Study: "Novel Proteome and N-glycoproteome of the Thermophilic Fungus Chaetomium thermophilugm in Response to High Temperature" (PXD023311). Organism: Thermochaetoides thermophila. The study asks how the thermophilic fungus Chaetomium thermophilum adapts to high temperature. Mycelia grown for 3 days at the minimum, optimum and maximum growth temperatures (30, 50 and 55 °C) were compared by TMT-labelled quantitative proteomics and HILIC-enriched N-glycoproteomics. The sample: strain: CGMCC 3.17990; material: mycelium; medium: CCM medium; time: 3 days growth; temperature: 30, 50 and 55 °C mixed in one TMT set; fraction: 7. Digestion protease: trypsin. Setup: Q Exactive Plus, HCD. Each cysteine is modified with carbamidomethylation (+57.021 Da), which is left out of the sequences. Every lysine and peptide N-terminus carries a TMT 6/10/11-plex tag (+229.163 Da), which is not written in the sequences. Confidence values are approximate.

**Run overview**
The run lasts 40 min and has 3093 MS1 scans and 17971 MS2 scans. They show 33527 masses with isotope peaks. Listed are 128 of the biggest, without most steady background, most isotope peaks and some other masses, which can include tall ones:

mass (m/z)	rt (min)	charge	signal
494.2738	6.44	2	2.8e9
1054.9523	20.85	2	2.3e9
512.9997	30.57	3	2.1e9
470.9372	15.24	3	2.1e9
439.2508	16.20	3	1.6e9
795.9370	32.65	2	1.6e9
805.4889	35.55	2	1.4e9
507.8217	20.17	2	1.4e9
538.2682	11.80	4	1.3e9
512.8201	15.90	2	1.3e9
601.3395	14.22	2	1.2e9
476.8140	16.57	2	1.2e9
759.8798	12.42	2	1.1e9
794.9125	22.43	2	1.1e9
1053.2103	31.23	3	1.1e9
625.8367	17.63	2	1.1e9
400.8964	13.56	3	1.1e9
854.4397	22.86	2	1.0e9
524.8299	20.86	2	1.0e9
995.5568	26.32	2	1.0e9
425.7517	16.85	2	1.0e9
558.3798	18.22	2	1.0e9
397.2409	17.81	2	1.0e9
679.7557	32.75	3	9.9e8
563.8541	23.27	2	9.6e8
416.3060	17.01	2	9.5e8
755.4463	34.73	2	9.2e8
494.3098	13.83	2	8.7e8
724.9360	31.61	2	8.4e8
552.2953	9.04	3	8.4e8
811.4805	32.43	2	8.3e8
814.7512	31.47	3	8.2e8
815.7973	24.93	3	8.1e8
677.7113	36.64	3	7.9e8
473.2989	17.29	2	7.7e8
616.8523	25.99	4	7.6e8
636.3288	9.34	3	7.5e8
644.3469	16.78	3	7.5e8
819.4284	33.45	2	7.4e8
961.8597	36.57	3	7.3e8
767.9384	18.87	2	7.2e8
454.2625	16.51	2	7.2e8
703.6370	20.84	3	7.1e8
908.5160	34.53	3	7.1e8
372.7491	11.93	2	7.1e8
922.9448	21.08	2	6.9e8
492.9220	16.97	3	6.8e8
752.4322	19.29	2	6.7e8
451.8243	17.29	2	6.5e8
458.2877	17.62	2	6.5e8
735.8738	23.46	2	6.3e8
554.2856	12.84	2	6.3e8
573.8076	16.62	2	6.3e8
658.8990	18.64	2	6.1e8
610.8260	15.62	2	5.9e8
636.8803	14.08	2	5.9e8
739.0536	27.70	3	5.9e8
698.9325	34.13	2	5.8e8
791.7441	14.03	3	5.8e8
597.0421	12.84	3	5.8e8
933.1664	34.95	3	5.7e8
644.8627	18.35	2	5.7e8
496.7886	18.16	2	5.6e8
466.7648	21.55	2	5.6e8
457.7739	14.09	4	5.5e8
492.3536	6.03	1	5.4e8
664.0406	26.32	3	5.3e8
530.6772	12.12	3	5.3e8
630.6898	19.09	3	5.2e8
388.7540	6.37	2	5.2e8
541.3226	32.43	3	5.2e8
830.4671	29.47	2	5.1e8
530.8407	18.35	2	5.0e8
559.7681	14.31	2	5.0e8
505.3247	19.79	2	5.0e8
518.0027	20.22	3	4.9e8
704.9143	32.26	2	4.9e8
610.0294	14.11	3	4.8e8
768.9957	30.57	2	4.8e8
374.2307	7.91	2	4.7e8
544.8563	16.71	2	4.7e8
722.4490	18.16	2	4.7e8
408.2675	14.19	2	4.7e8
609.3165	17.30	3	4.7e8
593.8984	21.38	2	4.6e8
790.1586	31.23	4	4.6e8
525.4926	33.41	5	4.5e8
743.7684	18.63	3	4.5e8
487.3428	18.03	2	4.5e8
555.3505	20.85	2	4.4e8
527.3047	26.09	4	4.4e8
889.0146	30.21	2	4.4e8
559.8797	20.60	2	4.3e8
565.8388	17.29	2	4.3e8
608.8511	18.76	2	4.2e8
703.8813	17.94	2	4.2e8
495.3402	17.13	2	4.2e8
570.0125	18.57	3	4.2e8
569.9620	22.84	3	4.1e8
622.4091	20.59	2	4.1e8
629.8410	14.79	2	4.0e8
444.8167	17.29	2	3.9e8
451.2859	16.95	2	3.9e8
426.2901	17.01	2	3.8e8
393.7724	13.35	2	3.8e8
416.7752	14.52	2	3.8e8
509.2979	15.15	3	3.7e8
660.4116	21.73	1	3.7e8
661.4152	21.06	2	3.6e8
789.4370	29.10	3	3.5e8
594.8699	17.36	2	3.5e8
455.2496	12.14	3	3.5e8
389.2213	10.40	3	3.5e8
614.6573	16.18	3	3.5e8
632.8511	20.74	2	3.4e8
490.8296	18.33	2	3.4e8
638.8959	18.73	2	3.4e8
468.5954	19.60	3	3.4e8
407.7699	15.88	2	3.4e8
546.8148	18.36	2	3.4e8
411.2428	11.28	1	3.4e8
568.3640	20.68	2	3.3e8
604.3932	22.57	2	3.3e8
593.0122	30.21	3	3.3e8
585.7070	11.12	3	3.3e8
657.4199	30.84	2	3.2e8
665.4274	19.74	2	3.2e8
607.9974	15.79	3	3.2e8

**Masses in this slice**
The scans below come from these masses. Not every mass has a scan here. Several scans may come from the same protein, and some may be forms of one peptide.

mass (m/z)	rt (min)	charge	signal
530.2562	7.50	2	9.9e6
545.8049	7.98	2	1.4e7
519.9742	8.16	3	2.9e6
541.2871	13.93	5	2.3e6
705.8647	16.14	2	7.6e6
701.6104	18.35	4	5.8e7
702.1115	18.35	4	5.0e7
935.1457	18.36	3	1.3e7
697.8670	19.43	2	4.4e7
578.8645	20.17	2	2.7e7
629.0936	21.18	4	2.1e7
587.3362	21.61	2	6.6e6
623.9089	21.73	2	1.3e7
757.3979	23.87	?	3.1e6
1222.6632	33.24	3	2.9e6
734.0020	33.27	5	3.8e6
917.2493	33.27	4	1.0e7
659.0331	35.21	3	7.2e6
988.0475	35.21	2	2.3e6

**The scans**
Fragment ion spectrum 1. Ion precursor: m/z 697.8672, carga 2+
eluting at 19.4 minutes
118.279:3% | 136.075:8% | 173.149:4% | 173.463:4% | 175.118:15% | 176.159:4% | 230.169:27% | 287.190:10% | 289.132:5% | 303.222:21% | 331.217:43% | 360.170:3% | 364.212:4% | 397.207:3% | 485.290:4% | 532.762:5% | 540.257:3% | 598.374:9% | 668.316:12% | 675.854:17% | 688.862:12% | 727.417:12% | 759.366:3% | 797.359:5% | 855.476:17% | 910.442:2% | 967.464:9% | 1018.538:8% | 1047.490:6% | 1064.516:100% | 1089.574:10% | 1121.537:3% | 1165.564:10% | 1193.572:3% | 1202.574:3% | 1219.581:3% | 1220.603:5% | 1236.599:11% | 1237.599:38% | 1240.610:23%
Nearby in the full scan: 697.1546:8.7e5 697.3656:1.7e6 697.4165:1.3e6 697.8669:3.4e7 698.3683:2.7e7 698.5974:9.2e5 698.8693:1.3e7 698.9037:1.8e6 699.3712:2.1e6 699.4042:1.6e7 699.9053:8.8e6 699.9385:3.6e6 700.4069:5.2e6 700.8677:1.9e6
Leading candidate: TPGLEQYAMR 0.99
Protein: T-complex protein 1 subunit epsilon (CTHT_0044220, G0S918, Chaetomium thermophilum)
Peak annotations:
ion	m/z
y1	175.118
y4	540.257
y5	668.316
y6	797.359
y7	910.442
y8	967.464
y9	1064.516
y9^2+	532.762
b1	331.217
b3	485.290
b4	598.374
b5	727.417
b6	855.476
b7	1018.538
b8	1089.574
y2-NH3	289.132
y3-NH3	360.170
y9-NH3	1047.490
a1	303.222
precursor-H2O^2+	688.862
internal-PGLE	397.207
imm. Y	136.075
tag ion	230.169

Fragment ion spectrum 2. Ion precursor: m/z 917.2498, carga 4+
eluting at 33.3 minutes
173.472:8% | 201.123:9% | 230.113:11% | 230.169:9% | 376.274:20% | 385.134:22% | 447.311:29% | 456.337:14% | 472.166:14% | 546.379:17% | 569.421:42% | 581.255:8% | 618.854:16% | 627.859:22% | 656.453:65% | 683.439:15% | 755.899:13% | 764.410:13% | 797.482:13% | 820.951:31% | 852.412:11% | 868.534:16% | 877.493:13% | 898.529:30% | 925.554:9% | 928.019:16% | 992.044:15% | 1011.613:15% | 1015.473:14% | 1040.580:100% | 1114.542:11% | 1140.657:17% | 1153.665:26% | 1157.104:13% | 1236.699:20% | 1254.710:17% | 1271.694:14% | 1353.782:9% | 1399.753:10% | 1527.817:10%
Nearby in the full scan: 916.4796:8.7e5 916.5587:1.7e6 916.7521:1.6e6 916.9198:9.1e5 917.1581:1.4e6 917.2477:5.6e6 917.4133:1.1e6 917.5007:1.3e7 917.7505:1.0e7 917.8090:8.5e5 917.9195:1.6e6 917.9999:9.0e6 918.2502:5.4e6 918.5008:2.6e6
Leading candidate: ILISPDGDITVTNDGATILQQMEITNHVAK 0.99
Protein: T-complex protein 1 subunit epsilon (CTHT_0044220, G0S918, Chaetomium thermophilum)
Peak annotations:
ion	m/z
y1	376.274
y2	447.311
y3	546.379
y4	683.439
y5	797.482
y6	898.529
y7	1011.613
y8	1140.657
y9	1271.694
y10	1399.753
y11	1527.817
y11^2+	764.410
y12^2+	820.951
y13^2+	877.493
y14^2+	928.019
y16^2+	992.044
y19^2+	1157.104
b2	456.337
b3	569.421
b4	656.453
b6	868.534
b7	925.554
b8	1040.580
b9	1153.665
b10	1254.710
b11	1353.782
y11-NH3^2+	755.899
b10-H2O	1236.699
internal-IS	201.123
internal-GAT	230.113
internal-PDGD	385.134
tag ion	230.169

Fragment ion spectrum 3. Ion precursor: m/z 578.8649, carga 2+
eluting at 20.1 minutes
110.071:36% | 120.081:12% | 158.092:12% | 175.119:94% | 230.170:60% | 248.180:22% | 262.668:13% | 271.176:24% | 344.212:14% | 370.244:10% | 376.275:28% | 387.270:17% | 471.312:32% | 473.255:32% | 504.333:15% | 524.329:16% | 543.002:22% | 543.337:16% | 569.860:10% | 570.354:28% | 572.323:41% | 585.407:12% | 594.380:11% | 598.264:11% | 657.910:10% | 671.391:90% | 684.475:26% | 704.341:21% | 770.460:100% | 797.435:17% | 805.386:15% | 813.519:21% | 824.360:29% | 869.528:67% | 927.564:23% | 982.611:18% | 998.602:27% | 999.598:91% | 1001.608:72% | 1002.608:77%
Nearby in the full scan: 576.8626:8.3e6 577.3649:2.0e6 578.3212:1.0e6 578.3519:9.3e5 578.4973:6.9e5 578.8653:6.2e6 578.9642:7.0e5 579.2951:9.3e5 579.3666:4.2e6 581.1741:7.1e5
Leading candidate: NEVVVVLR 0.99
Protein: Eukaryotic translation initiation factor 2 subunit alpha (CTHT_0032740, G0S597, Chaetomium thermophilum)
Peak annotations:
ion	m/z
y1	175.119
y3	387.270
y5	585.407
y6	684.475
y7	813.519
b1	344.212
b2	473.255
b3	572.323
b4	671.391
b5	770.460
b6	869.528
b7	982.611
y1-NH3	158.092
y2-NH3	271.176
y3-NH3	370.244
precursor-H2O^2+	569.860
precursor-NH3^2+	570.354
tag ion	230.170

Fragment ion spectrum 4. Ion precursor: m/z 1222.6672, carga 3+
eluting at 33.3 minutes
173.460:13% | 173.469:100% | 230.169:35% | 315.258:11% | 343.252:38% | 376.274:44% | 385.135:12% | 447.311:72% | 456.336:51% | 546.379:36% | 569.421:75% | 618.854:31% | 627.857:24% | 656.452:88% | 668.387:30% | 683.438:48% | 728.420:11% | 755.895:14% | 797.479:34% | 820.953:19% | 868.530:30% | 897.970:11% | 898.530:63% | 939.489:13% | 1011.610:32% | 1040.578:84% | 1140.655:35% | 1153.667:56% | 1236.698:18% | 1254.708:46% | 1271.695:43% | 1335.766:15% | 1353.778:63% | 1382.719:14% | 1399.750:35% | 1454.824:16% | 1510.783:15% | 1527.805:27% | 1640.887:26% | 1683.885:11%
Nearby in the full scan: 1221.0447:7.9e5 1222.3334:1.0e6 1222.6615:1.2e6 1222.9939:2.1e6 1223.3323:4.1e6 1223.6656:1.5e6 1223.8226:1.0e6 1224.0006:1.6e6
Same neutral mass as scan 2, at another charge and at about the same time. The peaks in common include that scan's y5, y6, y7, y8, y9, y10, y11 and y12^2+.
Leading candidate: ILISPDGDITVTNDGATILQQMEITNHVAK 0.99
Protein: T-complex protein 1 subunit epsilon (CTHT_0044220, G0S918, Chaetomium thermophilum)
Peak annotations:
ion	m/z
y1	376.274
y2	447.311
y3	546.379
y4	683.438
y5	797.479
y6	898.530
y7	1011.610
y8	1140.655
y9	1271.695
y10	1399.750
y11	1527.805
y12	1640.887
y12^2+	820.953
b1	343.252
b2	456.336
b3	569.421
b4	656.452
b6	868.530
b8	1040.578
b9	1153.667
b10	1254.708
b11	1353.778
b12	1454.824
b14	1683.885
y10-NH3	1382.719
y11-NH3	1510.783
y11-NH3^2+	755.895
b10-H2O	1236.698
b11-H2O	1335.766
a1	315.258
internal-PDGD	385.135
tag ion	230.169

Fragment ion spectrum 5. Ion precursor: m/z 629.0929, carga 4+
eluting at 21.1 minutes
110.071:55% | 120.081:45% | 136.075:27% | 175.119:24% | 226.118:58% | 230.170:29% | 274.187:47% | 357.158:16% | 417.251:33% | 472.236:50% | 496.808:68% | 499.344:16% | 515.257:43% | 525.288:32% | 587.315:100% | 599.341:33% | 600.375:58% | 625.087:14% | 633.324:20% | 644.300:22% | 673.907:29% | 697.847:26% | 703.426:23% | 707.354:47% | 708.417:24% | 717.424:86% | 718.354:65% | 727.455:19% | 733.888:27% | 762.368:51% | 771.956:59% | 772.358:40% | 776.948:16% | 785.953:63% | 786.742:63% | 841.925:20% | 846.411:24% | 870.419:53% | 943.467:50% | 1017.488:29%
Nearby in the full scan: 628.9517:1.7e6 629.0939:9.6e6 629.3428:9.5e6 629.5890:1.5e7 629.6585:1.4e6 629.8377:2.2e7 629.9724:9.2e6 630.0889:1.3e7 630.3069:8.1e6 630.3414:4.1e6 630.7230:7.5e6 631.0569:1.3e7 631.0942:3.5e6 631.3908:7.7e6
Leading candidate: GVIIDKDFSHPQMPSEVR 0.99
Protein: T-complex protein 1 subunit epsilon (CTHT_0044220, G0S918, Chaetomium thermophilum)
Peak annotations:
ion	m/z
y1	175.119
y2	274.187
y5	587.315
y6	718.354
y7	846.411
y8	943.467
y8^2+	472.236
b3	499.344
b5	727.455
b7^2+	600.375
b8^2+	673.907
b9^2+	717.424
b10^2+	785.953
b12^3+	599.341
b9-H2O^2+	708.417
b10-H2O^2+	776.948
internal-PQ	226.118
internal-PQM	357.158
imm. H	110.071
imm. F	120.081
tag ion	230.170

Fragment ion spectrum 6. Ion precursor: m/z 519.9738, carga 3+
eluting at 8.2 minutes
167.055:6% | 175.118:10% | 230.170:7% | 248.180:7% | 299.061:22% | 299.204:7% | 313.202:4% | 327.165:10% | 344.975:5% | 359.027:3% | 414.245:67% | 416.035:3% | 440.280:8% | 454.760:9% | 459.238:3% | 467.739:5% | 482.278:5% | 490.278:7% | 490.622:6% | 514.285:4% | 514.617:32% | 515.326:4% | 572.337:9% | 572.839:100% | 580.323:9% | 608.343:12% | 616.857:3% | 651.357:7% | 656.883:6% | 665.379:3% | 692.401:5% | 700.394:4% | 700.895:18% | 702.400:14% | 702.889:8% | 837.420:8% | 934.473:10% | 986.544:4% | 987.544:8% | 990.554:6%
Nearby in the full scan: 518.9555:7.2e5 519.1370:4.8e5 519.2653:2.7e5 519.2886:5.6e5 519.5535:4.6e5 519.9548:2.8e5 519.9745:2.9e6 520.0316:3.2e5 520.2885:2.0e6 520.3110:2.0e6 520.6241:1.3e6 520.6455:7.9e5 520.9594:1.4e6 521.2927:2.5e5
Leading candidate: SQQVKDPAAR 0.90
Protein: T-complex protein 1 subunit epsilon (CTHT_0044220, G0S918, Chaetomium thermophilum)
Peak annotations:
ion	m/z
y1	175.118
y4	414.245
b5^2+	515.326
b6^2+	572.839
b8^2+	656.883
b9^2+	692.401
tag ion	230.170

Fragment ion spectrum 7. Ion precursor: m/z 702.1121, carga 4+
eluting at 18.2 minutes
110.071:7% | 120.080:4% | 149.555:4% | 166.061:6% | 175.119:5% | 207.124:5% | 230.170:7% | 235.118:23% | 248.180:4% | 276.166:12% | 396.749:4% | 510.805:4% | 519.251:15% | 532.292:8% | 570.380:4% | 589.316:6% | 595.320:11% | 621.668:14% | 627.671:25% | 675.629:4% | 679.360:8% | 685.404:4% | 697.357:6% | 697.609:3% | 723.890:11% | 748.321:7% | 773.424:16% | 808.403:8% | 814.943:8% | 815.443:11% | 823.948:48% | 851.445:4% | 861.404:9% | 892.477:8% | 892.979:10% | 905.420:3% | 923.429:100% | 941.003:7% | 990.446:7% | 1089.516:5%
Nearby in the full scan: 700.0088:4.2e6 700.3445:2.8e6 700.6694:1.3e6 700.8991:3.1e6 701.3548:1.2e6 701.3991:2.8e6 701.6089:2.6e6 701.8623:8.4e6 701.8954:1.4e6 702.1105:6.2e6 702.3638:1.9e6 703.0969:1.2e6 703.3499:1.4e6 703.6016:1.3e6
Leading candidate: GTGSFEDPHTVKVELNDGGETR picked at isotope +2 0.99
Protein: Dihydrolipoamide dehydrogenase (CTHT_0048590, G0SB20, Chaetomium thermophilum)
Peak annotations:
ion	m/z
y1	175.119
y2	276.166
y5	519.251
y7	748.321
y8	861.404
y9	990.446
y10	1089.516
y11^2+	723.890
y12^2+	773.424
y13^2+	823.948
y14^2+	892.477
y14^3+	595.320
y15^2+	941.003
y15^3+	627.671
b4	532.292
b5	679.360
b6	808.403
b7	923.429
y13-H2O^2+	814.943
b7-H2O	905.420
precursor-NH3^4+	697.357
internal-PH-CO	207.124
internal-PH	235.118
imm. H	110.071
imm. F	120.080
tag ion	230.170
precursor-NH3^4+ M+1	697.609
y13-H2O^2+ M+1	815.443
y14^2+ M+1	892.979

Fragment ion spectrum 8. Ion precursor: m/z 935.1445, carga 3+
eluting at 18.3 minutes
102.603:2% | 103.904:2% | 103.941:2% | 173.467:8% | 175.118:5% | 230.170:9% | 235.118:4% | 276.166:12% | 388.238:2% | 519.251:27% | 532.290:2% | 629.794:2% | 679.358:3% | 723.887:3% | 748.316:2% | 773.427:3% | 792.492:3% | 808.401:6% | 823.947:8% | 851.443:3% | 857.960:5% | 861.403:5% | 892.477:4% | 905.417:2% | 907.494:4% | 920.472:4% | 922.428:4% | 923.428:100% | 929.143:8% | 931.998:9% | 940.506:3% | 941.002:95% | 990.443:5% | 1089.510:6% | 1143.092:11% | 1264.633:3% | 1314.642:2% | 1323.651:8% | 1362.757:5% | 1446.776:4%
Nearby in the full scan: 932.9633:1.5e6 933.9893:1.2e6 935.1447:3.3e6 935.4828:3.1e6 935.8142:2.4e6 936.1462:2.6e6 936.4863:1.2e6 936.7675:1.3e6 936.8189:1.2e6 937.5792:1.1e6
Leading candidate: GTGSFEDPHTVKVELNDGGETR 0.99
Protein: Dihydrolipoamide dehydrogenase (CTHT_0048590, G0SB20, Chaetomium thermophilum)
Peak annotations:
ion	m/z
y1	175.118
y2	276.166
y5	519.251
y7	748.316
y8	861.403
y9	990.443
y10	1089.510
y11	1446.776
y11^2+	723.887
y12^2+	773.427
y13^2+	823.947
y14^2+	892.477
y15^2+	941.002
b2	388.238
b4	532.290
b5	679.358
b6	808.401
b7	923.428
b10^2+	629.794
b12^2+	857.960
b13^2+	907.494
b17^2+	1143.092
b20^2+	1264.633
y15-H2O^2+	931.998
b7-H2O	905.417
precursor-H2O^3+	929.143
internal-PH	235.118
internal-PHTVK	792.492
tag ion	230.170

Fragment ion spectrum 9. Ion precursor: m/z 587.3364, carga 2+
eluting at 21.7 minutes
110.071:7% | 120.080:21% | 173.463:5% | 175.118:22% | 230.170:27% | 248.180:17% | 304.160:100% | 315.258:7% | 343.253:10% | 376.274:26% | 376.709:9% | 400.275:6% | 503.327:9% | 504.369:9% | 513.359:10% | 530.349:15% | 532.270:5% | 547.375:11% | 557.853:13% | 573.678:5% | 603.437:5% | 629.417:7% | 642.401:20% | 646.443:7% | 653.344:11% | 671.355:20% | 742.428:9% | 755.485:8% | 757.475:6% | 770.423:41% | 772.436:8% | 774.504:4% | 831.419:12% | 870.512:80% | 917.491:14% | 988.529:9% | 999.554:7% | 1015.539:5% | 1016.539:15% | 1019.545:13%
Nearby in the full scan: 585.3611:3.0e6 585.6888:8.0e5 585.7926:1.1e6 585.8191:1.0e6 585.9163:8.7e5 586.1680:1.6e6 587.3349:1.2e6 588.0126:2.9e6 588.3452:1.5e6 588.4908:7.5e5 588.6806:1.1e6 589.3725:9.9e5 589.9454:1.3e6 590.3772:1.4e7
Leading candidate: IGIELDER 0.99
Protein: Dihydrolipoamide dehydrogenase (CTHT_0048590, G0SB20, Chaetomium thermophilum)
Peak annotations:
ion	m/z
y1	175.118
y2	304.160
y4	532.270
y7	831.419
b1	343.253
b2	400.275
b3	513.359
b4	642.401
b5	755.485
b6	870.512
b7	999.554
a1	315.258
tag ion	230.170

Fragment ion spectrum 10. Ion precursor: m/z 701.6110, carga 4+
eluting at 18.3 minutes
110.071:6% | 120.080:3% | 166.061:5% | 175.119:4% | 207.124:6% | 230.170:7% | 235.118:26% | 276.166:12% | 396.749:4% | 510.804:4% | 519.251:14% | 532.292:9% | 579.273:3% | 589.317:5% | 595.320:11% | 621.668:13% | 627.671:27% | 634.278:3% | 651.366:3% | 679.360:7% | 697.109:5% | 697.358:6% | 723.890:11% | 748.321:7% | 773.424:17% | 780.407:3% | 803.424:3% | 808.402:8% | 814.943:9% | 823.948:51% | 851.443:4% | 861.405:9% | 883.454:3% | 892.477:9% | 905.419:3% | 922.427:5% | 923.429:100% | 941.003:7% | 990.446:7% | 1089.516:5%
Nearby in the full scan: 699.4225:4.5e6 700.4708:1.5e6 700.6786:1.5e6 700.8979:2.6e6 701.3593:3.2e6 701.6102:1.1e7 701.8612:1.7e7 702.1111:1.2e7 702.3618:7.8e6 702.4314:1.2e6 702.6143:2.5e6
Same neutral mass as scan 8, at another charge and at about the same time. Recurring here: that scan's y8, y9, y10, y11^2+, y12^2+, y13^2+, y14^2+ and y15^2+.
Leading candidate: GTGSFEDPHTVKVELNDGGETR 0.99
Protein: Dihydrolipoamide dehydrogenase (CTHT_0048590, G0SB20, Chaetomium thermophilum)
Peak annotations:
ion	m/z
y1	175.119
y2	276.166
y5	519.251
y6	634.278
y7	748.321
y8	861.405
y9	990.446
y10	1089.516
y11^2+	723.890
y12^2+	773.424
y13^2+	823.948
y14^2+	892.477
y14^3+	595.320
y15^2+	941.003
y15^3+	627.671
b4	532.292
b5	679.360
b6	808.402
b7	923.429
b9^2+	579.273
y13-H2O^2+	814.943
b7-H2O	905.419
a5	651.366
a6	780.407
precursor-H2O^4+	697.109
precursor-NH3^4+	697.358
internal-PH-CO	207.124
internal-PH	235.118
imm. H	110.071
imm. F	120.080
tag ion	230.170

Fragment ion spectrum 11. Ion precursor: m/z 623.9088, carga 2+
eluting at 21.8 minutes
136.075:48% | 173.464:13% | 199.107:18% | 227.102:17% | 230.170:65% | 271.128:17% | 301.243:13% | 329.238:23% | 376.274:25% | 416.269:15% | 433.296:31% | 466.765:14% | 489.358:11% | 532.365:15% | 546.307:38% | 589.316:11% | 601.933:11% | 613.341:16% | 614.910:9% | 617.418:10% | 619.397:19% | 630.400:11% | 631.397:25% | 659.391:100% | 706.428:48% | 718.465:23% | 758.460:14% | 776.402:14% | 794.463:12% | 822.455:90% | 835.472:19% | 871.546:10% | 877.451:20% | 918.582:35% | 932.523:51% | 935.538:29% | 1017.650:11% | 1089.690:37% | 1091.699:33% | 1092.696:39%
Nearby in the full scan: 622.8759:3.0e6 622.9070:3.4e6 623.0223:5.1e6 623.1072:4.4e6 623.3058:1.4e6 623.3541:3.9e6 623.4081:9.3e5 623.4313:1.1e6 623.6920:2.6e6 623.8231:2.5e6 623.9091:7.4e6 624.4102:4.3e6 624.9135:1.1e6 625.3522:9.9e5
Leading candidate: VSITQLK 0.99
Protein: E3 ubiquitin protein ligase (CTHT_0025710, G0S619, Chaetomium thermophilum)
Peak annotations:
ion	m/z
y1	376.274
y2	489.358
y3	617.418
y4	718.465
y6	918.582
b1	329.238
b2	416.269
b4	630.400
b5	758.460
b6	871.546
a1	301.243
precursor-H2O^2+	614.910
tag ion	230.170

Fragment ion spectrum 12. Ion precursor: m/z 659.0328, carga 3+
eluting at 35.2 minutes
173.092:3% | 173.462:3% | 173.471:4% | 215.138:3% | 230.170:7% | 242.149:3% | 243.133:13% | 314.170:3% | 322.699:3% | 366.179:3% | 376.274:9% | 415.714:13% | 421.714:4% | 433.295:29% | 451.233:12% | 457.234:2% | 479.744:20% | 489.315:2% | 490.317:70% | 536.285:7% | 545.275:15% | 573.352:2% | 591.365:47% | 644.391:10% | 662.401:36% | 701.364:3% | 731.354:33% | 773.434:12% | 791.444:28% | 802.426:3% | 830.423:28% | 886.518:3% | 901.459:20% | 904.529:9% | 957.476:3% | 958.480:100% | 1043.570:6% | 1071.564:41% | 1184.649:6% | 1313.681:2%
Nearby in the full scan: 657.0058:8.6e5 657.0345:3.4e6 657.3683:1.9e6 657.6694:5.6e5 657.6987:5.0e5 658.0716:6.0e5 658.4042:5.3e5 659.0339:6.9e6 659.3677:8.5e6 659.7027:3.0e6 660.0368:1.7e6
Leading candidate: AEDWVAGLLEATGGK 0.99
Protein: Quinone oxidoreductase-like protein (CTHT_0051430, G0SDD8, Chaetomium thermophilum)
Peak annotations:
ion	m/z
y1	376.274
y2	433.295
y3	490.317
y4	591.365
y5	662.401
y6	791.444
y7	904.529
b3	545.275
b4	731.354
b5	830.423
b6	901.459
b7	958.480
b8	1071.564
b9	1184.649
b10	1313.681
y4-H2O	573.352
y5-H2O	644.391
y5-H2O^2+	322.699
y7-H2O	886.518
a5	802.426
a8	1043.570
internal-AT	173.092
internal-LE-CO	215.138
internal-AGL	242.149
internal-LE	243.133
internal-LEA	314.170
tag ion	230.170

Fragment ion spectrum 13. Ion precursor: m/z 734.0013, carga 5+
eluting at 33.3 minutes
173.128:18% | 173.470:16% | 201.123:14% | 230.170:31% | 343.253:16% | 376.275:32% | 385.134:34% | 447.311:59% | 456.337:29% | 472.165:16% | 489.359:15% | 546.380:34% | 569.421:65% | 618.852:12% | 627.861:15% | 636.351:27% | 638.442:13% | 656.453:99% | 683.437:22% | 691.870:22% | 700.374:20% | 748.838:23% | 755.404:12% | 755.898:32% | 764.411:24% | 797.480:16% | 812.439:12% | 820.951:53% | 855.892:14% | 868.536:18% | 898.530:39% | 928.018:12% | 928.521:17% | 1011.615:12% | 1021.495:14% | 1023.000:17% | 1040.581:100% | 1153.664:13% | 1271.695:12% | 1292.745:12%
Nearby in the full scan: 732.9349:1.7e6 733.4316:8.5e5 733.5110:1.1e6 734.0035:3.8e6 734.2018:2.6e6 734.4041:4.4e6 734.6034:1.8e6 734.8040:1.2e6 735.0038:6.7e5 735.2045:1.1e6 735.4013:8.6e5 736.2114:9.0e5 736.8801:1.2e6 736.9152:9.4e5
The same neutral mass as scan 2, at another charge and at about the same time. The peaks in common include that scan's y4, y5, y6, y7, y9, y11^2+, y12^2+ and y14^2+.
Leading candidate: ILISPDGDITVTNDGATILQQMEITNHVAK 0.99
Protein: T-complex protein 1 subunit epsilon (CTHT_0044220, G0S918, Chaetomium thermophilum)
Peak annotations:
ion	m/z
y1	376.275
y2	447.311
y3	546.380
y4	683.437
y5	797.480
y6	898.530
y7	1011.615
y9	1271.695
y9^2+	636.351
y10^2+	700.374
y11^2+	764.411
y12^2+	820.951
y14^2+	928.018
b1	343.253
b2	456.337
b3	569.421
b4	656.453
b6	868.536
b8	1040.581
b9	1153.664
y10-NH3^2+	691.870
y11-H2O^2+	755.404
y11-NH3^2+	755.898
y12-NH3^2+	812.439
b4-H2O	638.442
internal-IS-CO	173.128
internal-IS	201.123
internal-PDGD	385.134
tag ion	230.170
y14^2+ M+1	928.521

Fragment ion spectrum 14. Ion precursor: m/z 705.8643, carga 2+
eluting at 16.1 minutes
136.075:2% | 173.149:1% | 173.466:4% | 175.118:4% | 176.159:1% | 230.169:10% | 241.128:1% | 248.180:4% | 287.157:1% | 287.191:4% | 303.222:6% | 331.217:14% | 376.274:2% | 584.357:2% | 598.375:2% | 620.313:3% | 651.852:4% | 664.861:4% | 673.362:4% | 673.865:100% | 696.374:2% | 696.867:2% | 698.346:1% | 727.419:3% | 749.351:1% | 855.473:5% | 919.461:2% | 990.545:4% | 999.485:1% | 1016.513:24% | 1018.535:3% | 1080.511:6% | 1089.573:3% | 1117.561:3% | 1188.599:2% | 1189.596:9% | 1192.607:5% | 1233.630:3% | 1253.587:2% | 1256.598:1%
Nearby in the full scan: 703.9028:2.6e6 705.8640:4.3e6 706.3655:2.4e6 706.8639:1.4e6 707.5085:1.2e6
Against scan 1, this peptide measures about 15.99 Da heavier. Recurring here: that scan's b1, b4, b5, b6, b7, b8 and y1. Shifted by that mass: that scan's y9 to 1080.511.
Leading candidate: TPGLEQYAM(ox)R 0.99
Protein: T-complex protein 1 subunit epsilon (CTHT_0044220, G0S918, Chaetomium thermophilum)
Peak annotations:
ion	m/z
y1	175.118
y9	1080.511
b1	331.217
b4	598.375
b5	727.419
b6	855.473
b7	1018.535
b8	1089.573
y5-CH4SO	620.313
y6-CH4SO	749.351
y8-CH4SO	919.461
y9-CH4SO	1016.513
a1	303.222
a7	990.545
precursor-CH4SO^2+	673.865
imm. Y	136.075
tag ion	230.169

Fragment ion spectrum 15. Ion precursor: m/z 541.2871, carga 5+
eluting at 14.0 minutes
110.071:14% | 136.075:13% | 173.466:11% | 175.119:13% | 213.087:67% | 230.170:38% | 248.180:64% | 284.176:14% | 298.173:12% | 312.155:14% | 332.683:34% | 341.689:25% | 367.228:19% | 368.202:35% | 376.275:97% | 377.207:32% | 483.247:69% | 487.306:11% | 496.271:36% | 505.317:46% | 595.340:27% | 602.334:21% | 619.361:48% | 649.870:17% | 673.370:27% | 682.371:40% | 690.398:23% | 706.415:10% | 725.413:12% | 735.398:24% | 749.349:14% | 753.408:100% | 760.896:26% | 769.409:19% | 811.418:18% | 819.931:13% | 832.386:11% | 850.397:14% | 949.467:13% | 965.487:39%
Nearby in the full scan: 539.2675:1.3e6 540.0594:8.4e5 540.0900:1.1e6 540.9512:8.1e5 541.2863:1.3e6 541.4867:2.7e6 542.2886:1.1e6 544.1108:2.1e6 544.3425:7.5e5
Leading candidate: not identified

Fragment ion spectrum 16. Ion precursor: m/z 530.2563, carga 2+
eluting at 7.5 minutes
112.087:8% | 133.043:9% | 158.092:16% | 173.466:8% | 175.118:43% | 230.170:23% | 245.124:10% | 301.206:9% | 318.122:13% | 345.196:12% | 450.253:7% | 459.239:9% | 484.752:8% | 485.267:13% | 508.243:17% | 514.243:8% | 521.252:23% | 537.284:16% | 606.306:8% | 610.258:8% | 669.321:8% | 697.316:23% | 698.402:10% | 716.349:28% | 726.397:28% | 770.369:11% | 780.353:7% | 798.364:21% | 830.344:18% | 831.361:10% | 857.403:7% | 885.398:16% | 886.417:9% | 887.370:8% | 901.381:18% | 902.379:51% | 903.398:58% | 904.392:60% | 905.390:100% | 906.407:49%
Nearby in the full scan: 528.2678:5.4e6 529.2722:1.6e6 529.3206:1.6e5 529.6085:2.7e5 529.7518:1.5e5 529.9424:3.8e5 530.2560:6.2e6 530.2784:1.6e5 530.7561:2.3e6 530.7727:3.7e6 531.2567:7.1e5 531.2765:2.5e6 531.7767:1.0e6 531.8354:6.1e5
Leading candidate: GYSCTSR 0.99
Protein: Alpha-1,2-mannosyltransferase-like protein (CTHT_0037130, G0S7Q1, Chaetomium thermophilum)
Peak annotations:
ion	m/z
y1	175.118
y5	610.258
b2	450.253
b3	537.284
b4	697.316
b5	798.364
b6	885.398
y1-NH3	158.092
y2-NH3	245.124
b5-H2O	780.353
a4	669.321
a5	770.369
a6	857.403
precursor-H2O^2+	521.252
imm. R-NH3	112.087
imm. C(cam)	133.043
tag ion	230.170

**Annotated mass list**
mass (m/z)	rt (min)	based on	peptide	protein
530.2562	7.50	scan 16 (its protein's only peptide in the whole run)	GYSCTSR	Alpha-1,2-mannosyltransferase-like protein (G0S7Q1) (rests on one peptide)
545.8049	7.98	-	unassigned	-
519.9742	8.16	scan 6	SQQVKDPAAR	T-complex protein 1 subunit epsilon (G0S918)
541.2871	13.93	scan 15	unassigned	-
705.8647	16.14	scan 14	TPGLEQYAM(ox)R	T-complex protein 1 subunit epsilon (G0S918)
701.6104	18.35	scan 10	GTGSFEDPHTVKVELNDGGETR	CTHT_0048590
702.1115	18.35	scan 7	GTGSFEDPHTVKVELNDGGETR picked at isotope +2	CTHT_0048590
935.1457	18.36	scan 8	GTGSFEDPHTVKVELNDGGETR	CTHT_0048590
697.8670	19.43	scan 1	TPGLEQYAMR	T-complex protein 1 subunit epsilon (G0S918)
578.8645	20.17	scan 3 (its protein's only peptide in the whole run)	NEVVVVLR	Eukaryotic translation initiation factor 2 subunit alpha (G0S597) (rests on one peptide)
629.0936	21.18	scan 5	GVIIDKDFSHPQMPSEVR	T-complex protein 1 subunit epsilon (G0S918)
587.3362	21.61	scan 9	IGIELDER	CTHT_0048590
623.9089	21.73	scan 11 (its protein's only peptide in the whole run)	VSITQLK	E3 ubiquitin protein ligase (G0S619) (rests on one peptide)
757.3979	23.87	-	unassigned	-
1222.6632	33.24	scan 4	ILISPDGDITVTNDGATILQQMEITNHVAK	T-complex protein 1 subunit epsilon (G0S918)
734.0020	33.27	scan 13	ILISPDGDITVTNDGATILQQMEITNHVAK	T-complex protein 1 subunit epsilon (G0S918)
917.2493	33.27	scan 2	ILISPDGDITVTNDGATILQQMEITNHVAK	T-complex protein 1 subunit epsilon (G0S918)
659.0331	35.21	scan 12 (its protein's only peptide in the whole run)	AEDWVAGLLEATGGK	Quinone oxidoreductase-like protein (G0SDD8) (rests on one peptide)
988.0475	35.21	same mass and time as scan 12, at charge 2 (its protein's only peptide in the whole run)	AEDWVAGLLEATGGK	Quinone oxidoreductase-like protein (G0SDD8) (rests on one peptide)

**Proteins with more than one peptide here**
- Scans 1, 2, 4, 5, 6, 13 and 14: 4 peptides of T-complex protein 1 subunit epsilon (CTHT_0044220, G0S918, Chaetomium thermophilum). These scans cover residues 66-95, 233-250, 446-455 and 485-494 of its 551 residues.
- Scans 7, 8, 9 and 10: 2 peptides of Dihydrolipoamide dehydrogenase (CTHT_0048590, G0SB20, Chaetomium thermophilum). These scans cover residues 149-170 and 323-330 of its 504 residues.